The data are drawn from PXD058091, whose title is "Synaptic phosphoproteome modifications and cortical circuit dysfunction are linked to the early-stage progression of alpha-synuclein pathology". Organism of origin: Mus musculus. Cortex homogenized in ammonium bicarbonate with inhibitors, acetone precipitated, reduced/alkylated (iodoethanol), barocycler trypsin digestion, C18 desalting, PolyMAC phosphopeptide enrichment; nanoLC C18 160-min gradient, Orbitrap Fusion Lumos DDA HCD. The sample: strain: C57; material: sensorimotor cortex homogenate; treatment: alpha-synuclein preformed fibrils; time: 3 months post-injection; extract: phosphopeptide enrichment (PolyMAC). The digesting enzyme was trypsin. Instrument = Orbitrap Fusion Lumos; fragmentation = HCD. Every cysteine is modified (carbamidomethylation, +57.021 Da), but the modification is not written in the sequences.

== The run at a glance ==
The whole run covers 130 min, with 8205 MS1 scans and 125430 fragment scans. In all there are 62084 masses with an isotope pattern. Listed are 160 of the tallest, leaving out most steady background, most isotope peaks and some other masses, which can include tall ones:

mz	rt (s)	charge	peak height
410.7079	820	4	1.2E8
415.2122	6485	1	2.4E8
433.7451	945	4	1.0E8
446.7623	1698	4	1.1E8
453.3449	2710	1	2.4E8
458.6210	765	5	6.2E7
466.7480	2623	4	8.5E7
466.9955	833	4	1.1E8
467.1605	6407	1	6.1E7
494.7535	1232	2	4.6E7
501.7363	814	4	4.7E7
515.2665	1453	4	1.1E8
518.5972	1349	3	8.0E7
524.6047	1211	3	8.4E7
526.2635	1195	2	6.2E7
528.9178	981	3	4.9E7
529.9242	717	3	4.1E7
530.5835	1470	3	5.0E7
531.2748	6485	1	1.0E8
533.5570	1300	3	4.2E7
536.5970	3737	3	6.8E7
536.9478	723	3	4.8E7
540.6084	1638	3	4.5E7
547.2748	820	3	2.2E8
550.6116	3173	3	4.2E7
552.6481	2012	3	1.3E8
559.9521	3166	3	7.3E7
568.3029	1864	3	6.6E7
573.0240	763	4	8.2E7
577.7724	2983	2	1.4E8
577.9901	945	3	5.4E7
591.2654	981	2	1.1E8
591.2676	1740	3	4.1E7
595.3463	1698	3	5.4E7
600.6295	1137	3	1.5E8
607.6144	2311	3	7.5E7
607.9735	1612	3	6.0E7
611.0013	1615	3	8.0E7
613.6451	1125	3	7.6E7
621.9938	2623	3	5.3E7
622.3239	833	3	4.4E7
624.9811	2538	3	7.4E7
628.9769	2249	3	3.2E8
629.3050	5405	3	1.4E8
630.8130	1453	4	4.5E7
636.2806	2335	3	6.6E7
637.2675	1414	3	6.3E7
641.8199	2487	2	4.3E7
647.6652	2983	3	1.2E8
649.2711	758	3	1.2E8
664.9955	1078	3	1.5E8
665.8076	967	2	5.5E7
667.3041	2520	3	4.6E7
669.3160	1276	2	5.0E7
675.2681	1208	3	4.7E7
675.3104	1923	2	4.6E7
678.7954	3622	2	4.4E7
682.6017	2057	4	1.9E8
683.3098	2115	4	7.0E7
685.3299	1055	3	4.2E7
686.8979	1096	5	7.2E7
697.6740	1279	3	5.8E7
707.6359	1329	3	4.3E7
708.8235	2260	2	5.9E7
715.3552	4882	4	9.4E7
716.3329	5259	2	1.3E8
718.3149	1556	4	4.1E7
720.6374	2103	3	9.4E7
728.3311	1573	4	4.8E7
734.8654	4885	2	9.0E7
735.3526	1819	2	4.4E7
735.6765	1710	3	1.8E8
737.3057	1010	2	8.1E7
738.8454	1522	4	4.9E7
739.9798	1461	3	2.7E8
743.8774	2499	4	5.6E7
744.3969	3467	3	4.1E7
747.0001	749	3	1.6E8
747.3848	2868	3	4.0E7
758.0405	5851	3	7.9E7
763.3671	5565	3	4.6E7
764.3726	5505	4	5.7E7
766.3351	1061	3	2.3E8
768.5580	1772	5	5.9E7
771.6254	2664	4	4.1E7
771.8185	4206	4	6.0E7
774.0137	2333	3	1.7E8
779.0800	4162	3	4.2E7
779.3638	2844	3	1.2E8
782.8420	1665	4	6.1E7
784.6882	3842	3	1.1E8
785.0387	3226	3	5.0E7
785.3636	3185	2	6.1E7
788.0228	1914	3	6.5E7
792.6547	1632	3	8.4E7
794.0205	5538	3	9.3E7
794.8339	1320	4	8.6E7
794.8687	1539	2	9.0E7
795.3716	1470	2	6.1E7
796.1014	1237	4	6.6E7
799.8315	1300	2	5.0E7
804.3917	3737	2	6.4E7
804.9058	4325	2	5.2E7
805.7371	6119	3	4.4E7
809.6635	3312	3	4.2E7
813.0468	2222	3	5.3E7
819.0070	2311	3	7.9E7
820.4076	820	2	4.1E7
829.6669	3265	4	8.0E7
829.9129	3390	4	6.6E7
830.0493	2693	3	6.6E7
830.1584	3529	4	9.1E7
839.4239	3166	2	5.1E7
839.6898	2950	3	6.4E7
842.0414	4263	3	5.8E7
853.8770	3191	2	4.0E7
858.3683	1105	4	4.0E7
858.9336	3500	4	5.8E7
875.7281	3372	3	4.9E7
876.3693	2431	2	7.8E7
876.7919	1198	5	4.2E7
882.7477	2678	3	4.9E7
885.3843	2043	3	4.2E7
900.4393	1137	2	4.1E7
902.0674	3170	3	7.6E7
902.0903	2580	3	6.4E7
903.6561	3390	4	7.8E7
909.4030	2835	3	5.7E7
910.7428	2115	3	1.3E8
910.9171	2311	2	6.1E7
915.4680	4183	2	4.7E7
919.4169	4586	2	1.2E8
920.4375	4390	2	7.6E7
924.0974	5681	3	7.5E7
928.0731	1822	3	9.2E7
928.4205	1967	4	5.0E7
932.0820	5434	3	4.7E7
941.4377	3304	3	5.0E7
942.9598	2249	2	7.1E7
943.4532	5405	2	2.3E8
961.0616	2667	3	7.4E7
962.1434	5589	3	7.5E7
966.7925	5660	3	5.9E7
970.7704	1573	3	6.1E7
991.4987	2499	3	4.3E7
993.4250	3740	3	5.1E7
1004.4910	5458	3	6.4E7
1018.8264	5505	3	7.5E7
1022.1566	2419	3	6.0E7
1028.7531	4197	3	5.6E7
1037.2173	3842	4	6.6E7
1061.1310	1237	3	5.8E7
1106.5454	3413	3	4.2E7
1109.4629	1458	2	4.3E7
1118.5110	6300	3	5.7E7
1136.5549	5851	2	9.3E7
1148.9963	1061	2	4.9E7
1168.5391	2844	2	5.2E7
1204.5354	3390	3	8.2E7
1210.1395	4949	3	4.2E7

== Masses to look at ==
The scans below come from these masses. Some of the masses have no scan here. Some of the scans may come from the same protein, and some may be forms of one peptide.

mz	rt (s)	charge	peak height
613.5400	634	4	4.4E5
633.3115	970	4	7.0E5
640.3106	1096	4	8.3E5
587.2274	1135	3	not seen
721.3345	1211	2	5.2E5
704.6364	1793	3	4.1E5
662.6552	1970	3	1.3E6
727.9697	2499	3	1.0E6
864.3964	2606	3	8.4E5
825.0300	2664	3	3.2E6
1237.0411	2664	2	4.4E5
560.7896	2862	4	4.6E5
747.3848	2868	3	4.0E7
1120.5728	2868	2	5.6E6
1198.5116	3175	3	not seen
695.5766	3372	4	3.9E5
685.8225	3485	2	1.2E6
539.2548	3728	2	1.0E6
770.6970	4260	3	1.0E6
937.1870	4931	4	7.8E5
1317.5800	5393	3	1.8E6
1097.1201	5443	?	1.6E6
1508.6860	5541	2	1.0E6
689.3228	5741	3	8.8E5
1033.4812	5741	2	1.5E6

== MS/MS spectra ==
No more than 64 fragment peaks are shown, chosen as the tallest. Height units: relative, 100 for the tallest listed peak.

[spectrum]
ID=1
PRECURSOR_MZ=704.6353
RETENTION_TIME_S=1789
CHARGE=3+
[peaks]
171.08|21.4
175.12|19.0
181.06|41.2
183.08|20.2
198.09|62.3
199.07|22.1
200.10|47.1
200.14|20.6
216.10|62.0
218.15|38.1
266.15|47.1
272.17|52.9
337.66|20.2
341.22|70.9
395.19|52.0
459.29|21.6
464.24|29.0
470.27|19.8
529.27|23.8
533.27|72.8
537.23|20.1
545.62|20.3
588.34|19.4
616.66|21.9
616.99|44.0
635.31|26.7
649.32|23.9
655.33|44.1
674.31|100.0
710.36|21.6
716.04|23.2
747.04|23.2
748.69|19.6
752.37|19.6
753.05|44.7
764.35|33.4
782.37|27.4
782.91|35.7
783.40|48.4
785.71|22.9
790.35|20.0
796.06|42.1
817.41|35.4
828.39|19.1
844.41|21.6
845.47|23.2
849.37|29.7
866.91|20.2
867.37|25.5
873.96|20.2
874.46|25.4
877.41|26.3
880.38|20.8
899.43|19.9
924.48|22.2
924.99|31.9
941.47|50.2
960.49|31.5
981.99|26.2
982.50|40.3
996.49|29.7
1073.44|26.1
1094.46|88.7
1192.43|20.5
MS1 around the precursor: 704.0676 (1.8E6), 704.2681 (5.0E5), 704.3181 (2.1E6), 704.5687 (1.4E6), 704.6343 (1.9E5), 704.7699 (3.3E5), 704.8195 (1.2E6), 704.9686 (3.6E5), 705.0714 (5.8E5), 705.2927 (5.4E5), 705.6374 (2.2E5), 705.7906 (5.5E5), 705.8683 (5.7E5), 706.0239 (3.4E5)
Match: ARAS[Phospho]PSAS[Phospho]PADPGLPEGSER [low, 40%]; alternatively ARASPS[Phospho]AS[Phospho]PADPGLPEGSER [very low, 15%]
Same sequence; the site is what is uncertain.
Labelled peaks under the best match: y1 (175.12); y4-17(2+) (216.10); y6(2+) (337.66); b11-98(2+) (537.23); y6 (674.31); y8 (844.41); y9 (941.47); b11-98 (1073.44)

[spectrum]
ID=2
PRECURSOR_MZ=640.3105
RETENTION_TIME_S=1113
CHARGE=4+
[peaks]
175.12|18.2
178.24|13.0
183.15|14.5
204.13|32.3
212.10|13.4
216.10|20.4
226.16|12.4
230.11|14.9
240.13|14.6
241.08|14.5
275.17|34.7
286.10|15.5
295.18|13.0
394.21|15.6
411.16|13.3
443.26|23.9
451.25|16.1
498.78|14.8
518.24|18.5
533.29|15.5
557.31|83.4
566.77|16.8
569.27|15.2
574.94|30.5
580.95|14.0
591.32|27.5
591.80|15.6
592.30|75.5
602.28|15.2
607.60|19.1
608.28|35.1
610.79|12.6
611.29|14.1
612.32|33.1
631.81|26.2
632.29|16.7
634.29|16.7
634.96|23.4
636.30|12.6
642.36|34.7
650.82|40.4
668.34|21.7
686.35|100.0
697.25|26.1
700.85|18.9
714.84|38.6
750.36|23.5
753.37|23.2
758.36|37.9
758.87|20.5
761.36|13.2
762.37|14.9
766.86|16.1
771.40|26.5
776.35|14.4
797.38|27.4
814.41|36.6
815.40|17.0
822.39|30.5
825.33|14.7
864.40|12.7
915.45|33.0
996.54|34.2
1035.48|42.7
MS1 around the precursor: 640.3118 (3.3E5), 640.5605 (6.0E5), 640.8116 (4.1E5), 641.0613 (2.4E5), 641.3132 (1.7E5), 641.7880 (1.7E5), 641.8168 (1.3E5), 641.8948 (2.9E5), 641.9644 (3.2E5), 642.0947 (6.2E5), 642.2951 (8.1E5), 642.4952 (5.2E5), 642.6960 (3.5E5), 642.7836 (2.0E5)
Match: no reliable match

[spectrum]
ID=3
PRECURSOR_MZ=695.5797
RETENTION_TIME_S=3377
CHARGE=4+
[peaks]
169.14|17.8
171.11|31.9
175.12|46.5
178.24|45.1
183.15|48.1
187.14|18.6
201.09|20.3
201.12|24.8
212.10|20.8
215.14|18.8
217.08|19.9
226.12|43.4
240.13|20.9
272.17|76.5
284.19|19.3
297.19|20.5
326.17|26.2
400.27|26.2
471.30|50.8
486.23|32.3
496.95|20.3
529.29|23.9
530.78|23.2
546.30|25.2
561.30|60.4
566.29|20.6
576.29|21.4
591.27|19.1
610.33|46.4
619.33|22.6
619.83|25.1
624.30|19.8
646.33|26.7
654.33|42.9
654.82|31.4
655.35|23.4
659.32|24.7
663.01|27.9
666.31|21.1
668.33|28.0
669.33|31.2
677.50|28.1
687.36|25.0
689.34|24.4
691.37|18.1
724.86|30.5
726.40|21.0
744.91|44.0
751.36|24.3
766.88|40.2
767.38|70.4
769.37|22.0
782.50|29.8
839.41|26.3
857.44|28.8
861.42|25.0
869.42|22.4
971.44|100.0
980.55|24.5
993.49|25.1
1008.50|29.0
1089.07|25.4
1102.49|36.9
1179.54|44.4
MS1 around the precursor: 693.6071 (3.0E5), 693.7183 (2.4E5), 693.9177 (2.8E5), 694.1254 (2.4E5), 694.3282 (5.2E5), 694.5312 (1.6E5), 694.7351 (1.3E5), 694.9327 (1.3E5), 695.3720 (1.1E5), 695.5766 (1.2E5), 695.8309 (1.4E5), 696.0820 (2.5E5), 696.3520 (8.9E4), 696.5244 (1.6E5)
Match: SGISHSVTSDMQTIEQES[Phospho]PTLAKPR [high, 98%]
Labelled peaks: y1 (175.12); b3-18 (240.13); y2 (272.17); int(AKP) (297.19); y3 (400.27); y4 (471.30); b10(2+) (486.23); y11-98(2+) (619.33); y11-18(2+) (659.32); b13(2+) (666.31); b7 (668.33); y12(2+) (724.86); y13-98(2+) (726.40); y13-17(2+) (766.88); y13-17(2+) 13C (767.38); b8 (769.37); y7 (782.50); y14(2+) (839.41); b10 (971.44); y9-98 (980.55); b11 (1102.49)

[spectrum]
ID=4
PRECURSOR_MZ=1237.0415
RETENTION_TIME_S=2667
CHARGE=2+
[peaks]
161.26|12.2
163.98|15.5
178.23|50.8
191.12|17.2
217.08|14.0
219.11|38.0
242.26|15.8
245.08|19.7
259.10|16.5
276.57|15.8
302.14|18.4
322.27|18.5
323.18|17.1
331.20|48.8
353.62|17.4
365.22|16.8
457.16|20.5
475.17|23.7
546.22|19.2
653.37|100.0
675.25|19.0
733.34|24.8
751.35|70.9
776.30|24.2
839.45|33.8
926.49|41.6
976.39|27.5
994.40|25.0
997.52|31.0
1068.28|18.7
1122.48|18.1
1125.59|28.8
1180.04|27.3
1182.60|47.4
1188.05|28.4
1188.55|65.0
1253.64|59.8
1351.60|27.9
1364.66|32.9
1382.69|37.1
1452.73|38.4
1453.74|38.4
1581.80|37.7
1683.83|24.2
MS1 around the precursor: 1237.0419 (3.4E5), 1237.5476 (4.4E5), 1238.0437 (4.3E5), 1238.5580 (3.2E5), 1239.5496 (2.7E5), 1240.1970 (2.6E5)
Match: AFTDEETEAQAGQASWPRS[Phospho]PSK [high, 98%]
Labelled peaks: a2 (191.12); int(TD) (217.08); b2 (219.11); int(DE) (245.08); int(TEA) (302.14); y3 (331.20); b5-18 (546.22); y6-98 (653.37); b6-18 (675.25); y6-18 (733.34); y6 (751.35); b7-18 (776.30); y7-98 (839.45); y8-98 (926.49); b9-18 (976.39); b9 (994.40); y9-98 (997.52); y10-98 (1125.59); y11-98 (1182.60); precursor-98(2+) (1188.05); precursor-98(2+) 13C (1188.55); y12-98 (1253.64); y12 (1351.60); y14-98 (1452.73); y14-98 13C (1453.74)

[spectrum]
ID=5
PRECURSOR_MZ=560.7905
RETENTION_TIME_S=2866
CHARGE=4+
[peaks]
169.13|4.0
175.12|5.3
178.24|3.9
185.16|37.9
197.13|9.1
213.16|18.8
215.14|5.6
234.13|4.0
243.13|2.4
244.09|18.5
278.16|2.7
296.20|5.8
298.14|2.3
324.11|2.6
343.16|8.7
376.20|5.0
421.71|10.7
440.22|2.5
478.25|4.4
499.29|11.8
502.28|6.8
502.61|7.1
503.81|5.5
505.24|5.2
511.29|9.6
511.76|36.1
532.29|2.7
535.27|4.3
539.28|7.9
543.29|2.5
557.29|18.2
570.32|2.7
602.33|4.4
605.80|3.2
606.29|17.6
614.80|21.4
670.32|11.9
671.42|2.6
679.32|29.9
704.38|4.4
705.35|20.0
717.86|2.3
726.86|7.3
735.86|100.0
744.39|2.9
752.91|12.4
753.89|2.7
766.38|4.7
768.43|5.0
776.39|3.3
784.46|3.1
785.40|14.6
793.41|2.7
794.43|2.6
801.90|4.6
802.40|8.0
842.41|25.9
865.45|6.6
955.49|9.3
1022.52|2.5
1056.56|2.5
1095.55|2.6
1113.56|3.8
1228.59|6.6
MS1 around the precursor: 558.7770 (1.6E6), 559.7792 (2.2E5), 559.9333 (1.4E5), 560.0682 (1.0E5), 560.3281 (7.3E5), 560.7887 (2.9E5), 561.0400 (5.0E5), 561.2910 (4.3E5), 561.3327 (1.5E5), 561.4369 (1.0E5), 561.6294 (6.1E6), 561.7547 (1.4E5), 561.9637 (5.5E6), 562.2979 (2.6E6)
Match: DQVPVVPGSLKGQS[Phospho]PTAPGPTK [fairly high, 90%]; alternatively DQVPVVPGS[Phospho]LKGQSPTAPGPTK [very low, 5%]
Same sequence; the site is what is uncertain.
Labelled peaks under the best match: b2 (244.09); int(VPV) (296.20); b3 (343.16); y8-17(2+) (376.20); b4 (440.22); y5 (499.29); a5 (511.29); y11-98(2+) (511.76); b5 (539.28); y6 (570.32); y15-98(2+) (704.38); y16-98(2+) (752.91); y8 (768.43); b15-18(2+) (776.39); b15(2+) (785.40); y16(2+) (801.90); y16(2+) 13C (802.40); y17-18(2+) (842.41); y11-98 (1022.52)

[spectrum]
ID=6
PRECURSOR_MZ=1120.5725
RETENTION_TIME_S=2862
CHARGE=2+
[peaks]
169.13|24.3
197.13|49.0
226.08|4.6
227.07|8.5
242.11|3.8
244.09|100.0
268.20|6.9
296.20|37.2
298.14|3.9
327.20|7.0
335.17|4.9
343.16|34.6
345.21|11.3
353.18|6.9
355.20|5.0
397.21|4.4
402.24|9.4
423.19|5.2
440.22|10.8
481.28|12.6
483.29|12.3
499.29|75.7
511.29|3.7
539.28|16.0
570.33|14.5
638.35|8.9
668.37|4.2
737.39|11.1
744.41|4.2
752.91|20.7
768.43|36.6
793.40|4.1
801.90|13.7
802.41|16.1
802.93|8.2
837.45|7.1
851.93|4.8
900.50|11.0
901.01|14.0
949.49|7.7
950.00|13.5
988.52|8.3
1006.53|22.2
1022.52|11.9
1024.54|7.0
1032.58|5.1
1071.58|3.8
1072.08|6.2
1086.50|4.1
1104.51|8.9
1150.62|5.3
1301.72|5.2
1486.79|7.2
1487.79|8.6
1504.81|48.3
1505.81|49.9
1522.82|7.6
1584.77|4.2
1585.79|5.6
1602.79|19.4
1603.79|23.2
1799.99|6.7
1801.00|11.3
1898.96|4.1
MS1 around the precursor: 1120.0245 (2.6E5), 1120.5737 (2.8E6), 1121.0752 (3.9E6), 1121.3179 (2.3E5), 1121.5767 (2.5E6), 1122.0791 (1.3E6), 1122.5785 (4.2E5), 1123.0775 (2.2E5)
Same neutral mass as scan 5, at another charge and at about the same time. The peaks in common include scan 5's b2, b3, b4, b5, y5, y6, y8 and y16(2+).
Match: DQVPVVPGSLKGQS[Phospho]PTAPGPTK [high, 98%]
Labelled peaks: int(VP-28) (169.13); int(VP) (197.13); b2-18 (226.08); b2-17 (227.07); int(PGS) (242.11); b2 (244.09); int(VPV) (296.20); y3-18 (327.20); b3 (343.16); y3 (345.21); int(PGPT) (353.18); int(PGSL) (355.20); y4 (402.24); b4-17 (423.19); b4 (440.22); y5-18 (481.28); int(PGSLK) (483.29); y5 (499.29); a5 (511.29); b5 (539.28); y6 (570.33); b6 (638.35); y16-98(2+) (752.91); y8 (768.43); y16(2+) (801.90); y16(2+) 13C (802.41); y9-98 (837.45); y19-98(2+) (900.50); y19-98(2+) 13C (901.01); y19(2+) (949.49); y19(2+) 13C (950.00); y11-98 (1022.52); precursor-98(2+) (1071.58); precursor-98(2+) 13C (1072.08); y12-98 (1150.62); y16-98 (1504.81); y16-98 13C (1505.81); y16-18 (1584.77); y16 (1602.79); y16 13C (1603.79); y19-98 (1799.99); y19-98 13C (1801.00)

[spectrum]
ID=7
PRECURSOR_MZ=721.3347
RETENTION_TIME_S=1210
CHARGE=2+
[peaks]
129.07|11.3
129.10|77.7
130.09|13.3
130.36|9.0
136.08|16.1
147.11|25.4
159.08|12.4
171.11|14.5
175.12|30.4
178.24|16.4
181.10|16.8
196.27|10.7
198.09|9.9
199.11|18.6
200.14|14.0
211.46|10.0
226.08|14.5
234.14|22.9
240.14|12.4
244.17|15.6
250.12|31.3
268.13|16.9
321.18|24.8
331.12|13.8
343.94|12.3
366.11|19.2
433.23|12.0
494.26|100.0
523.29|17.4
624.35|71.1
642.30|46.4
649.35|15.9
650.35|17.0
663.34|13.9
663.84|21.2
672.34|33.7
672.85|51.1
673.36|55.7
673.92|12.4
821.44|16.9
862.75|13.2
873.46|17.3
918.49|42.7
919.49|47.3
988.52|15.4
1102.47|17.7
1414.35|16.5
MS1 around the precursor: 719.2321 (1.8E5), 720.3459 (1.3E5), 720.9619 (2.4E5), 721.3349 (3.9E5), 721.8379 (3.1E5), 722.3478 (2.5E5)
Match: SAPTS[Phospho]PTATNISSK [fairly high, 95%]
Labelled peaks: y1-18 (129.10); y1-17 (130.09); y1 (147.11); b2 (159.08); y2 (234.14); y3 (321.18); int(PTS[Phospho]) (366.11); y10-98(2+) (494.26); y12(2+) (642.30); y6 (649.35); precursor-98(2+) (672.34); precursor-98(2+) 13C (672.85); y8 (821.44); y9 (918.49); y9 13C (919.49)

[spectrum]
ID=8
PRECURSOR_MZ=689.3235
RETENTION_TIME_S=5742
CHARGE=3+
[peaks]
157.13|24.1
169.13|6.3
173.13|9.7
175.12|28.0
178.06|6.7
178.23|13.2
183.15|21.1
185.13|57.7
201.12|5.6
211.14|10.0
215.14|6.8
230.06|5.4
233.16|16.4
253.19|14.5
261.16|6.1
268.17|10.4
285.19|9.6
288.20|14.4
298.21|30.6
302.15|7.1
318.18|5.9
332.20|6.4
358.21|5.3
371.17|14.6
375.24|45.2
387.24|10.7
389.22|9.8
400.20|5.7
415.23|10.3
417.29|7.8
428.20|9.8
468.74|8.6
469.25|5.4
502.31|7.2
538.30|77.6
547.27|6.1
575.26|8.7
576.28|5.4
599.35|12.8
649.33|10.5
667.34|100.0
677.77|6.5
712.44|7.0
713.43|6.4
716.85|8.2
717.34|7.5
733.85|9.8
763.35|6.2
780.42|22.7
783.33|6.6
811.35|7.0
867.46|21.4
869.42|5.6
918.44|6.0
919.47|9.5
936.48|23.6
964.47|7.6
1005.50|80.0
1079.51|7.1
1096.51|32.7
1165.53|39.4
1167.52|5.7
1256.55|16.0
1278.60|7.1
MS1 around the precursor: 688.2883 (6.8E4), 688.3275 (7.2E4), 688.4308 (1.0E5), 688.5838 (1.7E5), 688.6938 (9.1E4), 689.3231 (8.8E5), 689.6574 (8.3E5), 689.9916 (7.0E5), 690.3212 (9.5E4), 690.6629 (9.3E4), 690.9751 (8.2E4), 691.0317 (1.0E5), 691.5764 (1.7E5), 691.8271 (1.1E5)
Match: LAIFGPLCCS[Phospho]SLEYSIR [high, 98%]
Labelled peaks: a2 (157.13); int(SL-28) (173.13); y1 (175.12); int(PL-28) (183.15); b2 (185.13); int(SL) (201.12); int(PL) (211.14); int(IF-28) (233.16); int(IF) (261.16); int(GPL) (268.17); y2 (288.20); b3 (298.21); int(FGP) (302.15); int(IFG) (318.18); int(AIF) (332.20); y3-17 (358.21); int(PLC) (371.17); y3 (375.24); int(AIFG) (389.22); int(IFGP) (415.23); int(GPLC) (428.20); y8-98(2+) (468.74); b5 (502.31); y4 (538.30); b6 (599.35); y5-18 (649.33); y5 (667.34); y10(2+) (677.77); b7 (712.44); y12-98(2+) (733.85); y6 (780.42); y13(2+) (811.35); y7 (867.46); y8-98 (936.48); y9-98 (1096.51); y10-98 (1256.55)

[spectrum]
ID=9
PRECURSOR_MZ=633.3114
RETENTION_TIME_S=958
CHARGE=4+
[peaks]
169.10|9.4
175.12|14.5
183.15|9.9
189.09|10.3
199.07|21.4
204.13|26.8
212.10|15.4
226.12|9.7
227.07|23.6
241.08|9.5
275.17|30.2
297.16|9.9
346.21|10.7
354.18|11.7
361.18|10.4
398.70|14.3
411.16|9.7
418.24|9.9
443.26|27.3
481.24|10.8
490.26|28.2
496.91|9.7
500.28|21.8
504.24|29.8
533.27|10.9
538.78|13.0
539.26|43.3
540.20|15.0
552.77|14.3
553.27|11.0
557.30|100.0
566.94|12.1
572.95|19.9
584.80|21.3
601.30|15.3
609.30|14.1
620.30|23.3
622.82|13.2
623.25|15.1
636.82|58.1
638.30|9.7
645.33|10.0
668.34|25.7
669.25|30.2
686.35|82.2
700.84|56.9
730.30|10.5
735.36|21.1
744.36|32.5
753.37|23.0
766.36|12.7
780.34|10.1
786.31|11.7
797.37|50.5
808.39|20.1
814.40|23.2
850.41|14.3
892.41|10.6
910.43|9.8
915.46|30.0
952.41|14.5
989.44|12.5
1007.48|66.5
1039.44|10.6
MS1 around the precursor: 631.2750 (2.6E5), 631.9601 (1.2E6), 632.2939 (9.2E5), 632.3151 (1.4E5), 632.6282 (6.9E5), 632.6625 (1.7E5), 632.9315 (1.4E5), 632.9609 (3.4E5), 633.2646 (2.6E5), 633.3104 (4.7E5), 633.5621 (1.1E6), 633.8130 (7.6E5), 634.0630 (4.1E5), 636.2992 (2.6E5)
Match: SEGHEEKPLPPAQSQTQEGGPAAGK [high, 99%]
Labelled peaks: int(PA) (169.10); a2 (189.09); b2-18 (199.07); y2 (204.13); int(GGP) (212.10); int(GPA) (226.12); y3 (275.17); int(PAQ) (297.16); y4 (346.21); y9-18(2+) (398.70); b4 (411.16); y5 (443.26); int(PPAQS) (481.24); y6 (500.28); b9(2+) (504.24); b15(3+) (539.26); b5 (540.20); b10(2+) (552.77); y7 (557.30); b16(3+) (572.95); b11(2+) (601.30); int(PPAQSQ) (609.30); b12(2+) (636.82); y8-18 (668.34); b6 (669.25); y8 (686.35); b13(2+) (700.84); b14-18(2+) (735.36); b14(2+) (744.36); y16-18(2+) (753.37); y9-17 (797.37); b15(2+) (808.39); y9 (814.40); b16-17(2+) (850.41); y10 (915.46); b9 (1007.48)

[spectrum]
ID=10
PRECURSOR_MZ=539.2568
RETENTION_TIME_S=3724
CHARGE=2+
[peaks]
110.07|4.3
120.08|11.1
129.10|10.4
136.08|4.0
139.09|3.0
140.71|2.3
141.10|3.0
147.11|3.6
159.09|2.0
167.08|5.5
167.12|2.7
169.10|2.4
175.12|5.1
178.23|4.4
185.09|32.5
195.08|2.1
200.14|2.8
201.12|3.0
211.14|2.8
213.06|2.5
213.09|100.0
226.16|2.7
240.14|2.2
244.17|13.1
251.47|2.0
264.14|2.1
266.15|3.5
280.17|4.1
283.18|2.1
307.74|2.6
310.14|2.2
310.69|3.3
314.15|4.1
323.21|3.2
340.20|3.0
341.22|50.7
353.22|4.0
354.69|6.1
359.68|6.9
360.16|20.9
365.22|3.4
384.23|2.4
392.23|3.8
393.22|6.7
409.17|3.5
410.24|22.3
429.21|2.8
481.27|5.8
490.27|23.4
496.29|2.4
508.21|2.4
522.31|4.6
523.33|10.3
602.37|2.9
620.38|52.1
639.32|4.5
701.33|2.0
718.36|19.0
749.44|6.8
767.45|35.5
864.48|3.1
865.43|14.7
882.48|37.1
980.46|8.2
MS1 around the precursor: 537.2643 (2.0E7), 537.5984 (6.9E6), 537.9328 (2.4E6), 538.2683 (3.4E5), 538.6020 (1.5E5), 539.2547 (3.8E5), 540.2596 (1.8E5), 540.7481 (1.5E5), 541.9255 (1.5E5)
Match: PDFPLS[Phospho]PPK [high, 99%]
Labelled peaks: F immonium (120.08); y1-18 (129.10); y1 (147.11); a2 (185.09); b2-18 (195.08); int(PL) (211.14); b2 (213.09); y2-18 (226.16); y2 (244.17); y6-98(2+) (310.69); y3-18 (323.21); y3 (341.22); y6(2+) (359.68); b3 (360.16); y7-98(2+) (384.23); y4-98 (410.24); precursor-98(2+) (490.27); y4 (508.21); y5-98 (523.33); y6-98 (620.38); b6-98 (639.32); y6-17 (701.33); y6 (718.36); y7-98 (767.45); y7 (865.43); y8-98 (882.48); y8 (980.46)

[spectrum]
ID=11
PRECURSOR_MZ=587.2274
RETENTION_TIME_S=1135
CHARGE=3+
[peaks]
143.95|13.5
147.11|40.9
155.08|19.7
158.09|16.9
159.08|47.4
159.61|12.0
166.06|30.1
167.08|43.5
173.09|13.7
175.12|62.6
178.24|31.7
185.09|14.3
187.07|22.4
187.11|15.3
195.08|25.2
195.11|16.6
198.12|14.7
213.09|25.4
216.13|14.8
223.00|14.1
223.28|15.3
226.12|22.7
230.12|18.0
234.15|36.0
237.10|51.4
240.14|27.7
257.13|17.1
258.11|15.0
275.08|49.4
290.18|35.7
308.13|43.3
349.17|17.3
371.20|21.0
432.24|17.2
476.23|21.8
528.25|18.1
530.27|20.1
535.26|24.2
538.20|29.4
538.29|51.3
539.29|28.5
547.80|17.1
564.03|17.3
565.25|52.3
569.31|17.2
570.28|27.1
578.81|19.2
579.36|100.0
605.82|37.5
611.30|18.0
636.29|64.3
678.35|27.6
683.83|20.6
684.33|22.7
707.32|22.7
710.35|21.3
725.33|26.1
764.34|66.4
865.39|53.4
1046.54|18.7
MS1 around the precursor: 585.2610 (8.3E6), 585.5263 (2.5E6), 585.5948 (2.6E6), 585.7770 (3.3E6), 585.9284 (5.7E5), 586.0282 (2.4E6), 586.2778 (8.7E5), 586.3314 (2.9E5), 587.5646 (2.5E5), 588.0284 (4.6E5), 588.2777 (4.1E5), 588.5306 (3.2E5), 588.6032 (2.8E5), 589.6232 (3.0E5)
Match: NCPS[Phospho]PMQTGAATDDSK [high, 98%]
Labelled peaks: y1 (147.11); y2-18 (216.13); y2 (234.15); b2 (275.08); y3 (349.17); b5-98 (538.20); y5 (565.25); y6 (636.29); y7 (707.32); y8 (764.34); y9 (865.39)

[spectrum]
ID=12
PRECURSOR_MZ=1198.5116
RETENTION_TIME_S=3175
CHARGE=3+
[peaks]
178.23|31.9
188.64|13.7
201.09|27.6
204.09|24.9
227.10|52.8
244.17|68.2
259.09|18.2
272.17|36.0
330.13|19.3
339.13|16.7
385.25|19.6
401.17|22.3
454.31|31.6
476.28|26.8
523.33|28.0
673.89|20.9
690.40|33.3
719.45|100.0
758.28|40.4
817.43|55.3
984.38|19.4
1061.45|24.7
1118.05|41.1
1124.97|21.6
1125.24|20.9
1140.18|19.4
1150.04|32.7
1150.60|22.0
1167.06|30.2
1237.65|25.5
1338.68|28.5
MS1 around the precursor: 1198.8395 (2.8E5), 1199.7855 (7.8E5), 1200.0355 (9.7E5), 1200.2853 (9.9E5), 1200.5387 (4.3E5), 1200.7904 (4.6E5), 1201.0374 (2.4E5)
Match: AEEAASASADGDPSGEEEEPEVTSSDTGAPVS[Phospho]PLPK [fairly high, 90%]
Labelled peaks: b2 (201.09); int(EP) (227.10); y2 (244.17); int(EE) (259.09); b3 (330.13); b4 (401.17); y4 (454.31); y5-98 (523.33); y7-98 (719.45); y7 (817.43); y12-98 (1150.60); y13-98 (1237.65); y14-98 (1338.68)

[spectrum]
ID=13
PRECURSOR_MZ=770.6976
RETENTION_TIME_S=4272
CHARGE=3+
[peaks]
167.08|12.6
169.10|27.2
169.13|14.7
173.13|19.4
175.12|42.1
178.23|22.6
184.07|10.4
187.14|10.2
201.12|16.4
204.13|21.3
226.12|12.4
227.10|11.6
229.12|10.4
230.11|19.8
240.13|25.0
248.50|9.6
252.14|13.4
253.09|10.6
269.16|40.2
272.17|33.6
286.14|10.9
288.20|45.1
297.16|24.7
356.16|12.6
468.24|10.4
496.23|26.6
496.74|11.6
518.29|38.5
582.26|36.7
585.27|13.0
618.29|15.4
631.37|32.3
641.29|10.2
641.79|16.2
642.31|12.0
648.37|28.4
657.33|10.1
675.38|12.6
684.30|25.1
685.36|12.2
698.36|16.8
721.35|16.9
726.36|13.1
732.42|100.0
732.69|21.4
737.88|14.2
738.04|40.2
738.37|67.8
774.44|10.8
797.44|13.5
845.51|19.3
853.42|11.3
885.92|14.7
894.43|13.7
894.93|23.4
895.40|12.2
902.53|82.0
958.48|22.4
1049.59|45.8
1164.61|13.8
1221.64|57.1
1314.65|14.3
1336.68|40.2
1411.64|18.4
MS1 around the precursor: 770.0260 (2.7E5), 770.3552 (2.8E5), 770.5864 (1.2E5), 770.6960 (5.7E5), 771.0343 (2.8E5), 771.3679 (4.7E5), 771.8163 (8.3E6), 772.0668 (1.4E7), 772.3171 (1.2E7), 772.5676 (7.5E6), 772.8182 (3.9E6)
Match: NS[Phospho]LKEANHDGDFGITLTELR [high, 99%]
Labelled peaks: y1 (175.12); b2-98 (184.07); int(HD) (253.09); y2 (288.20); b3-98 (297.16); b9-98(2+) (496.23); y4 (518.29); b11-98(2+) (582.26); y5 (631.37); b13-98(2+) (684.30); y6 (732.42); precursor-98(3+) (738.04); precursor-98(3+) 13C (738.37); y7 (845.51); y16-17(2+) (885.92); y16(2+) (894.43); y16(2+) 13C (894.93); y8 (902.53); y17(2+) (958.48); y9 (1049.59); y10 (1164.61); y11 (1221.64); y12 (1336.68)

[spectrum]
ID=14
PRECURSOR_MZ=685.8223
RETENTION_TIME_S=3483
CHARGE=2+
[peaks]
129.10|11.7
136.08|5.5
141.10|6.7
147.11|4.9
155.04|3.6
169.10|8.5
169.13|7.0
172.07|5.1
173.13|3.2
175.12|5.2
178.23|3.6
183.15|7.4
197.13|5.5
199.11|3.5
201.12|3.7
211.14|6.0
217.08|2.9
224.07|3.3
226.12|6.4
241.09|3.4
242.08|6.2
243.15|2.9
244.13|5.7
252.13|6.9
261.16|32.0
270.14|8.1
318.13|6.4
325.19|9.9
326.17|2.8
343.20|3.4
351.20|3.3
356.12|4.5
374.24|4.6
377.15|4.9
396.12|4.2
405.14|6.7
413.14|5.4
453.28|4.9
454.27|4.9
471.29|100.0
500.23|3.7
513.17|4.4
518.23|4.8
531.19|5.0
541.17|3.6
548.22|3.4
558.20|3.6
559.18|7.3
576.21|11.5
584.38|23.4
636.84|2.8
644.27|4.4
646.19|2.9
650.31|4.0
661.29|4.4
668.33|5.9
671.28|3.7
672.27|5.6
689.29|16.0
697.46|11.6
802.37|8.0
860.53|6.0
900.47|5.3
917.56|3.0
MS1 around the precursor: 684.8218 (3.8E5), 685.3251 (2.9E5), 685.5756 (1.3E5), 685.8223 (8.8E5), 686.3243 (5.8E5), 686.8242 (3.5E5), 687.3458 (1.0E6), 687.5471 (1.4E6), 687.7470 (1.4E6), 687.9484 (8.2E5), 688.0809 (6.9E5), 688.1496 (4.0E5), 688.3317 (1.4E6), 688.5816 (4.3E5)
Match: GNS[Phospho]DGYIIPINK [high, 99%]
Labelled peaks: y1-18 (129.10); Y immonium (136.08); y1 (147.11); b2-17 (155.04); b2 (172.07); int(IP-28) (183.15); int(IP) (211.14); b3-98 (241.09); y2-18 (243.15); y2-17 (244.13); y2 (261.16); int(PIN) (325.19); b4-98 (356.12); y3 (374.24); b5-98 (413.14); y4-18 (453.28); y4-17 (454.27); y4 (471.29); b6-98 (576.21); y5 (584.38); precursor-98(2+) (636.84); b7-98 (689.29); y6 (697.46); b8-98 (802.37); y7 (860.53); y8 (917.56)

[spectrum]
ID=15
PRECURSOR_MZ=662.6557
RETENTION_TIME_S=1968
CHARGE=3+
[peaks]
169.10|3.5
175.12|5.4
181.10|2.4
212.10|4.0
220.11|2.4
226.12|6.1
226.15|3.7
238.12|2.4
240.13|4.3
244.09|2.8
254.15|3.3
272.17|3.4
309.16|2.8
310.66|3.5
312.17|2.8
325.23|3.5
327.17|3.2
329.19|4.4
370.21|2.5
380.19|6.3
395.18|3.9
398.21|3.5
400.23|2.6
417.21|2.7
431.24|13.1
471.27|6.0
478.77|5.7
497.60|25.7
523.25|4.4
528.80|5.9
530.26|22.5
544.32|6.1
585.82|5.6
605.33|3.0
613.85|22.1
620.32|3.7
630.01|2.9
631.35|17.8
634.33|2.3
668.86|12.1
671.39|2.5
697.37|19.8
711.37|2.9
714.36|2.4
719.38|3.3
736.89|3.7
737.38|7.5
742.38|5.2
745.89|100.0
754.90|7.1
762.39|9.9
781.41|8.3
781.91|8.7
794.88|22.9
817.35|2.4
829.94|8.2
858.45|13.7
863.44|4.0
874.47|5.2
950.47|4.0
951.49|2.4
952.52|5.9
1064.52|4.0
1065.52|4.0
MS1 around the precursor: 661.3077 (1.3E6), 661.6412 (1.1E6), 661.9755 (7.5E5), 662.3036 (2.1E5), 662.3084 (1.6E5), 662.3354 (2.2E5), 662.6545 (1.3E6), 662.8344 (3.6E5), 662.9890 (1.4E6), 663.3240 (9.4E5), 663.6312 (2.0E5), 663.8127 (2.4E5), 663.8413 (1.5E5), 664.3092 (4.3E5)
Match: ATGPAPGPS[Phospho]VDRETVAAPGR [high, 99%]
Labelled peaks: int(PA) (169.10); y1 (175.12); b3-18 (212.10); int(GPA) (226.12); int(AAP) (240.13); b4-18 (309.16); y3-17 (312.17); b4 (327.17); y3 (329.19); a5 (370.21); b5-18 (380.19); b5 (398.21); y4 (400.23); y5 (471.27); y9(2+) (478.77); y11(2+) (585.82); y13-98(2+) (668.86); y7 (671.39); y14-98(2+) (697.37); y15-98(2+) (745.89); y16-98(2+) (781.41); y16-98(2+) 13C (781.91); y15(2+) (794.88); y17-98(2+) (829.94); y18-98(2+) (858.45)

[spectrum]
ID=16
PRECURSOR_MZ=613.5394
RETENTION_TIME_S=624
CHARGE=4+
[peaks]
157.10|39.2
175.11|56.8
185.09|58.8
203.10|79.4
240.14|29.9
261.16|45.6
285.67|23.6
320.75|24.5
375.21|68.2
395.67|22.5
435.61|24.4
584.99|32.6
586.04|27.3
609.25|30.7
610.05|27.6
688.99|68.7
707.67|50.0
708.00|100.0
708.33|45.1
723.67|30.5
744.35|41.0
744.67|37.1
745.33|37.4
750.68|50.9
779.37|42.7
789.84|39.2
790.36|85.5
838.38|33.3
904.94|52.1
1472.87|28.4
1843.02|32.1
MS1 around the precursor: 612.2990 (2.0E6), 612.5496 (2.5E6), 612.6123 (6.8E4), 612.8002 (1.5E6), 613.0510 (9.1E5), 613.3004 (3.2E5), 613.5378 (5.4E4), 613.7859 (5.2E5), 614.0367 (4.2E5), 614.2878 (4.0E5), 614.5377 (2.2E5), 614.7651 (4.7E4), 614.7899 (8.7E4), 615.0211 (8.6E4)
Match: TTEGPSATKPDDKEQSKEM[Oxidation]NNK [low, 60%]
Labelled peaks: a2 (175.11); b2-18 (185.09); b2 (203.10); y2 (261.16); b8 (745.33); y6 (779.37); y13(2+) (789.84)

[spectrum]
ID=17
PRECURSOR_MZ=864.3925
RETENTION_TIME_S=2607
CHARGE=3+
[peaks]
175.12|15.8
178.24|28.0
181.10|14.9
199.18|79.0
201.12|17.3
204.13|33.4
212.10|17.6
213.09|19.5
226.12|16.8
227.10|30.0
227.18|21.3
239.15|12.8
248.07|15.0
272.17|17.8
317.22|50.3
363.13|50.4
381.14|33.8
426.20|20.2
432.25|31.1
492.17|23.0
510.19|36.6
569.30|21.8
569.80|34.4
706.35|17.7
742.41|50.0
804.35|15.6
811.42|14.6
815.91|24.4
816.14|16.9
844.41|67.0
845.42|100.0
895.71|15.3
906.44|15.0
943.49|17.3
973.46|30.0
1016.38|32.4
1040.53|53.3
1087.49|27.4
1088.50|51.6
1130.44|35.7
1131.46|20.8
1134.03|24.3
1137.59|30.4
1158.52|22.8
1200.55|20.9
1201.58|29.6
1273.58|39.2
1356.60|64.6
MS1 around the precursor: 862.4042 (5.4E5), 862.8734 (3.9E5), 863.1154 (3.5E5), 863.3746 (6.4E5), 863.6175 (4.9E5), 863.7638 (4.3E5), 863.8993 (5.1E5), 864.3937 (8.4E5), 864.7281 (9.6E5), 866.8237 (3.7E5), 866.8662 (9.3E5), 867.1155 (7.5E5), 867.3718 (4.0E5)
Match: LLNSTNRDDEDT[Phospho]PPNSPNVDLGK [low, 45%]; alternatively LLNS[Phospho]TNRDDEDTPPNSPNVDLGK [very low, 30%]; alternatively LLNST[Phospho]NRDDEDTPPNSPNVDLGK [very low, 15%]
Same sequence; the site is what is uncertain.
Labelled peaks under the best match: a2 (199.18); y2 (204.13); b2 (227.18); y3 (317.22); int(PNVD) (426.20); y4 (432.25); y11(2+) (569.30); y7 (742.41); y8-18 (811.42); y9 (943.49); y10 (1040.53); y21-98(2+) (1134.03); y11 (1137.59); b10 (1158.52); b11 (1273.58); b12-98 (1356.60)

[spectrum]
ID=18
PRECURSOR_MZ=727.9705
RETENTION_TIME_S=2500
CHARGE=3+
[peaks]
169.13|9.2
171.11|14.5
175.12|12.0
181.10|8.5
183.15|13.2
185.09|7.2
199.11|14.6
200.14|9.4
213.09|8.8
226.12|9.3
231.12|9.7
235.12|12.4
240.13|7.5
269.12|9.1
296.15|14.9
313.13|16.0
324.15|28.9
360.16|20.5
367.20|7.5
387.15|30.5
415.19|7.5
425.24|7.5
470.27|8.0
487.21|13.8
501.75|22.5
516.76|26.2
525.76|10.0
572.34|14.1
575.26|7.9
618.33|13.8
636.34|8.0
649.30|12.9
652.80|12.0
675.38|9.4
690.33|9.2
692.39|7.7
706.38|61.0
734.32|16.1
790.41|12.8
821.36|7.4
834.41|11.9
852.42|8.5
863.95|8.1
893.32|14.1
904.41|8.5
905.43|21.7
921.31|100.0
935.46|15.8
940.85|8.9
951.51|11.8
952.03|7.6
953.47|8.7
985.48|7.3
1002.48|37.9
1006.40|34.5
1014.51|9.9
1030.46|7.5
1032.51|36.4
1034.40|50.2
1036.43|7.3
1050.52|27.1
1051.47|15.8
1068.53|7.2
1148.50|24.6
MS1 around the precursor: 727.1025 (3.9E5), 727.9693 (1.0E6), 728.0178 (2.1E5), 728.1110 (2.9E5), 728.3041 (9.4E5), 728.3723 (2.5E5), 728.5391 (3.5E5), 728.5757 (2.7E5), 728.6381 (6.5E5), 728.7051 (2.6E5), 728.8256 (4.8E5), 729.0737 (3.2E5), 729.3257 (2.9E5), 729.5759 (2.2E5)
Match: HWYCCGGLPTESPHS[Phospho]SVK [low, 45%]; alternatively HWYCCGGLPTESPHSS[Phospho]VK [low, 40%]
Same sequence; the site is what is uncertain.
Labelled peaks under the best match: a2 (296.15); b2 (324.15); int(PTES) (415.19); b3 (487.21); y10-98(2+) (525.76); y6-98 (636.34); int(PTESPH) (649.30); y6 (734.32); y7 (821.36); y8-98 (852.42); a7 (893.32); b7 (921.31); y9-98 (953.47); a8 (1006.40); b8 (1034.40); y10-98 (1050.52); y10 (1148.50)

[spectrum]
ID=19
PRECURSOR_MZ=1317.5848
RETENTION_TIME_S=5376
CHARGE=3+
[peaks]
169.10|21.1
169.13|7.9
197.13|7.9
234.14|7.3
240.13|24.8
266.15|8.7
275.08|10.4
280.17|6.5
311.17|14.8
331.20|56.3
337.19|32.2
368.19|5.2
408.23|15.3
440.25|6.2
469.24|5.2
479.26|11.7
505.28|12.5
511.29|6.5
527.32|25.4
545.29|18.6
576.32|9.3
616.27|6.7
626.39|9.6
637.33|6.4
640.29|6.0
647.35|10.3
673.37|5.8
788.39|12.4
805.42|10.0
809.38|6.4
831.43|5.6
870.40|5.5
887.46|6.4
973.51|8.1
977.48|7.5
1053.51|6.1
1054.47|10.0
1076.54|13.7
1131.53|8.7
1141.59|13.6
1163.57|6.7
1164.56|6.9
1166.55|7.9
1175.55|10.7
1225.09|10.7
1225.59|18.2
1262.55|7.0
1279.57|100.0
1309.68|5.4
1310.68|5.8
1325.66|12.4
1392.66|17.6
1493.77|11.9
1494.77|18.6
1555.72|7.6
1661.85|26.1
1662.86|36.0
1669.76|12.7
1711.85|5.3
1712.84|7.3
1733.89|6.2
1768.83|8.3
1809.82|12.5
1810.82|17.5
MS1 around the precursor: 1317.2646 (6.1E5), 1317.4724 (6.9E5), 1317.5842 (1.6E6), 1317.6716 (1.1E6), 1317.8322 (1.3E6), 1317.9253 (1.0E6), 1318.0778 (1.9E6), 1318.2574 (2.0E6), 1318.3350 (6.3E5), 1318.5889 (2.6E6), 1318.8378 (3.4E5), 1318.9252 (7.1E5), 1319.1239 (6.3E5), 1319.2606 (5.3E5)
Match: NCPS[Phospho]PMQTGAATDDSKTNLIVNYLPQNMTQEEFR [low, 40%]; alternatively NCPSPMQTGAATDDS[Phospho]KTNLIVNYLPQNMTQEEFR [very low, 5%]; alternatively NCPSPMQT[Phospho]GAATDDSKTNLIVNYLPQNMTQEEFR [very low, 5%]
Same sequence; the site is what is uncertain.
Labelled peaks under the best match: b2 (275.08); y10(2+) (640.29); y6 (809.38); y10-17 (1262.55); y10 (1279.57); y11 (1392.66); y12 (1555.72); y13 (1669.76); y14 (1768.83)

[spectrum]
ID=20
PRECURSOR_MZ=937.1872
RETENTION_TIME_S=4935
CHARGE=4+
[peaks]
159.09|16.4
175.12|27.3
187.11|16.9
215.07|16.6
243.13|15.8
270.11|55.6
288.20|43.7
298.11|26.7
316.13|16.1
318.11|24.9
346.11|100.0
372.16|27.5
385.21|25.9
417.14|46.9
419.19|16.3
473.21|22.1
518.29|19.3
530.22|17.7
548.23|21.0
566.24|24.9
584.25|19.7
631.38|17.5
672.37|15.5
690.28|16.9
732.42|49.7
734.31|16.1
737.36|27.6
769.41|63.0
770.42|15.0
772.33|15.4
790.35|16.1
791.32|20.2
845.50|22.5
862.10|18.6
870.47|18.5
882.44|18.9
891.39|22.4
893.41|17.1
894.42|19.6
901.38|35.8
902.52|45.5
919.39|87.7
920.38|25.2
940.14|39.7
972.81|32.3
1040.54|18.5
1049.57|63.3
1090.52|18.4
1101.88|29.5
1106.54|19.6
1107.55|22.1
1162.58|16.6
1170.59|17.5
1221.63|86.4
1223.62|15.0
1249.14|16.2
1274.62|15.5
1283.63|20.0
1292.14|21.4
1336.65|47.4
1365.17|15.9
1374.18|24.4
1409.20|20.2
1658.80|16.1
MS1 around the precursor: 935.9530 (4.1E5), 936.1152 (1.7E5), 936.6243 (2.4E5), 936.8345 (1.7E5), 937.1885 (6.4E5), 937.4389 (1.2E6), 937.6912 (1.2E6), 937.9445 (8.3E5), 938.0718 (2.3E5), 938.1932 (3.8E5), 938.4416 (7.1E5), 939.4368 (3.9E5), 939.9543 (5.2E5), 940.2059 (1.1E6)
Against scan 13, this peptide measures about 1435.65 Da heavier. The peaks in common include scan 13's y4, y5, y6, y7, y8, y11, y12 and y16(2+).
Match: [Acetyl]-GDMANNSVAYSGVKNS[Phospho]LKEANHDGDFGITLTELR [fairly high, 90%]
Labelled peaks: y1 (175.12); b2 (215.07); y2 (288.20); a3 (318.11); b3 (346.11); b4 (417.14); y4 (518.29); y5 (631.38); y6 (732.42); y13(2+) (737.36); y7 (845.50); y16(2+) (894.42); y8 (902.52); y20-98(2+) (1106.54); y21-98(2+) (1170.59); y11 (1221.63); y24-98(2+) (1292.14); y12 (1336.65); y26-98(2+) (1409.20); y15 (1658.80)

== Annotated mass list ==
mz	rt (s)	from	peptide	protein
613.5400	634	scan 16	TTEGPSATKPDDKEQSKEM[Oxidation]NNK (uncertain)	Map6, if the peptide is right
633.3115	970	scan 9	SEGHEEKPLPPAQSQTQEGGPAAGK	Map6
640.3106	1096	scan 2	unassigned	-
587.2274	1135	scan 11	NCPS[Phospho]PMQTGAATDDSK	Elavl4
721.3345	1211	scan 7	SAPTS[Phospho]PTATNISSK	Peak1
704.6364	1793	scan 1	ARAS[Phospho]PSAS[Phospho]PADPGLPEGSER (only a guess)	Rgs20, if the peptide is right
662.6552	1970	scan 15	ATGPAPGPS[Phospho]VDRETVAAPGR	Map6
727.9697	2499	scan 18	HWYCCGGLPTESPHS[Phospho]SVK (site uncertain)	Adgrl2
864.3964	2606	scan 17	LLNSTNRDDEDT[Phospho]PPNSPNVDLGK (site uncertain)	Fgd1
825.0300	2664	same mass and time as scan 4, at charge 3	AFTDEETEAQAGQASWPRS[Phospho]PSK	Dmwd
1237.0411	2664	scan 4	AFTDEETEAQAGQASWPRS[Phospho]PSK	Dmwd
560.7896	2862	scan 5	DQVPVVPGSLKGQS[Phospho]PTAPGPTK (site uncertain)	Map6
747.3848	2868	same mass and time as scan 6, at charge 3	DQVPVVPGSLKGQS[Phospho]PTAPGPTK	Map6
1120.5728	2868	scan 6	DQVPVVPGSLKGQS[Phospho]PTAPGPTK	Map6
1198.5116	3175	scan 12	AEEAASASADGDPSGEEEEPEVTSSDTGAPVS[Phospho]PLPK	Dmwd
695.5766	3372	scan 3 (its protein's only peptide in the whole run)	SGISHSVTSDMQTIEQES[Phospho]PTLAKPR	Arfgap3 (rests on one peptide)
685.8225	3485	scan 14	GNS[Phospho]DGYIIPINK	Adgrl2
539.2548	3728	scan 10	PDFPLS[Phospho]PPK	Stmn1
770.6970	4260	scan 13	NS[Phospho]LKEANHDGDFGITLTELR	Atp2b1
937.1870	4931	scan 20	[Acetyl]-GDMANNSVAYSGVKNS[Phospho]LKEANHDGDFGITLTELR	Atp2b1
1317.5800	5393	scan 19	NCPS[Phospho]PMQTGAATDDSKTNLIVNYLPQNMTQEEFR (only a guess)	Elavl4, if the peptide is right
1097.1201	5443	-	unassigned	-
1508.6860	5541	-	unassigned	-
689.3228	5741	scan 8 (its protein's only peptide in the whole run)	LAIFGPLCCS[Phospho]SLEYSIR	Unc5c (rests on one peptide)
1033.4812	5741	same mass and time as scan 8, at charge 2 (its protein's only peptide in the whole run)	LAIFGPLCCS[Phospho]SLEYSIR	Unc5c (rests on one peptide)

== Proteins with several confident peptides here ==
- Scans 4 and 12: 2 peptides of Dystrophia myotonica WD repeat-containing protein (Dmwd, Q08274). These scans cover residues 380-415 and 625-646 of its 665 residues.
- Scans 5, 6, 9 and 15: 3 peptides of Microtubule-associated protein 6 (Map6, Q7TSJ2). These scans cover residues 78-97, 294-318 and 619-640 of its 906 residues. Scan 16 may belong here too.
- Scans 13 and 20: 2 peptides of Plasma membrane calcium-transporting ATPase 1 (Atp2b1, G5E829). These scans cover residues 2-35 of its 1220 residues.
- Scans 14 and 18: 2 peptides of Adhesion G protein-coupled receptor L2 (Adgrl2, Q8JZZ7). These scans cover residues 1129-1146 and 1456-1467 of its 1487 residues.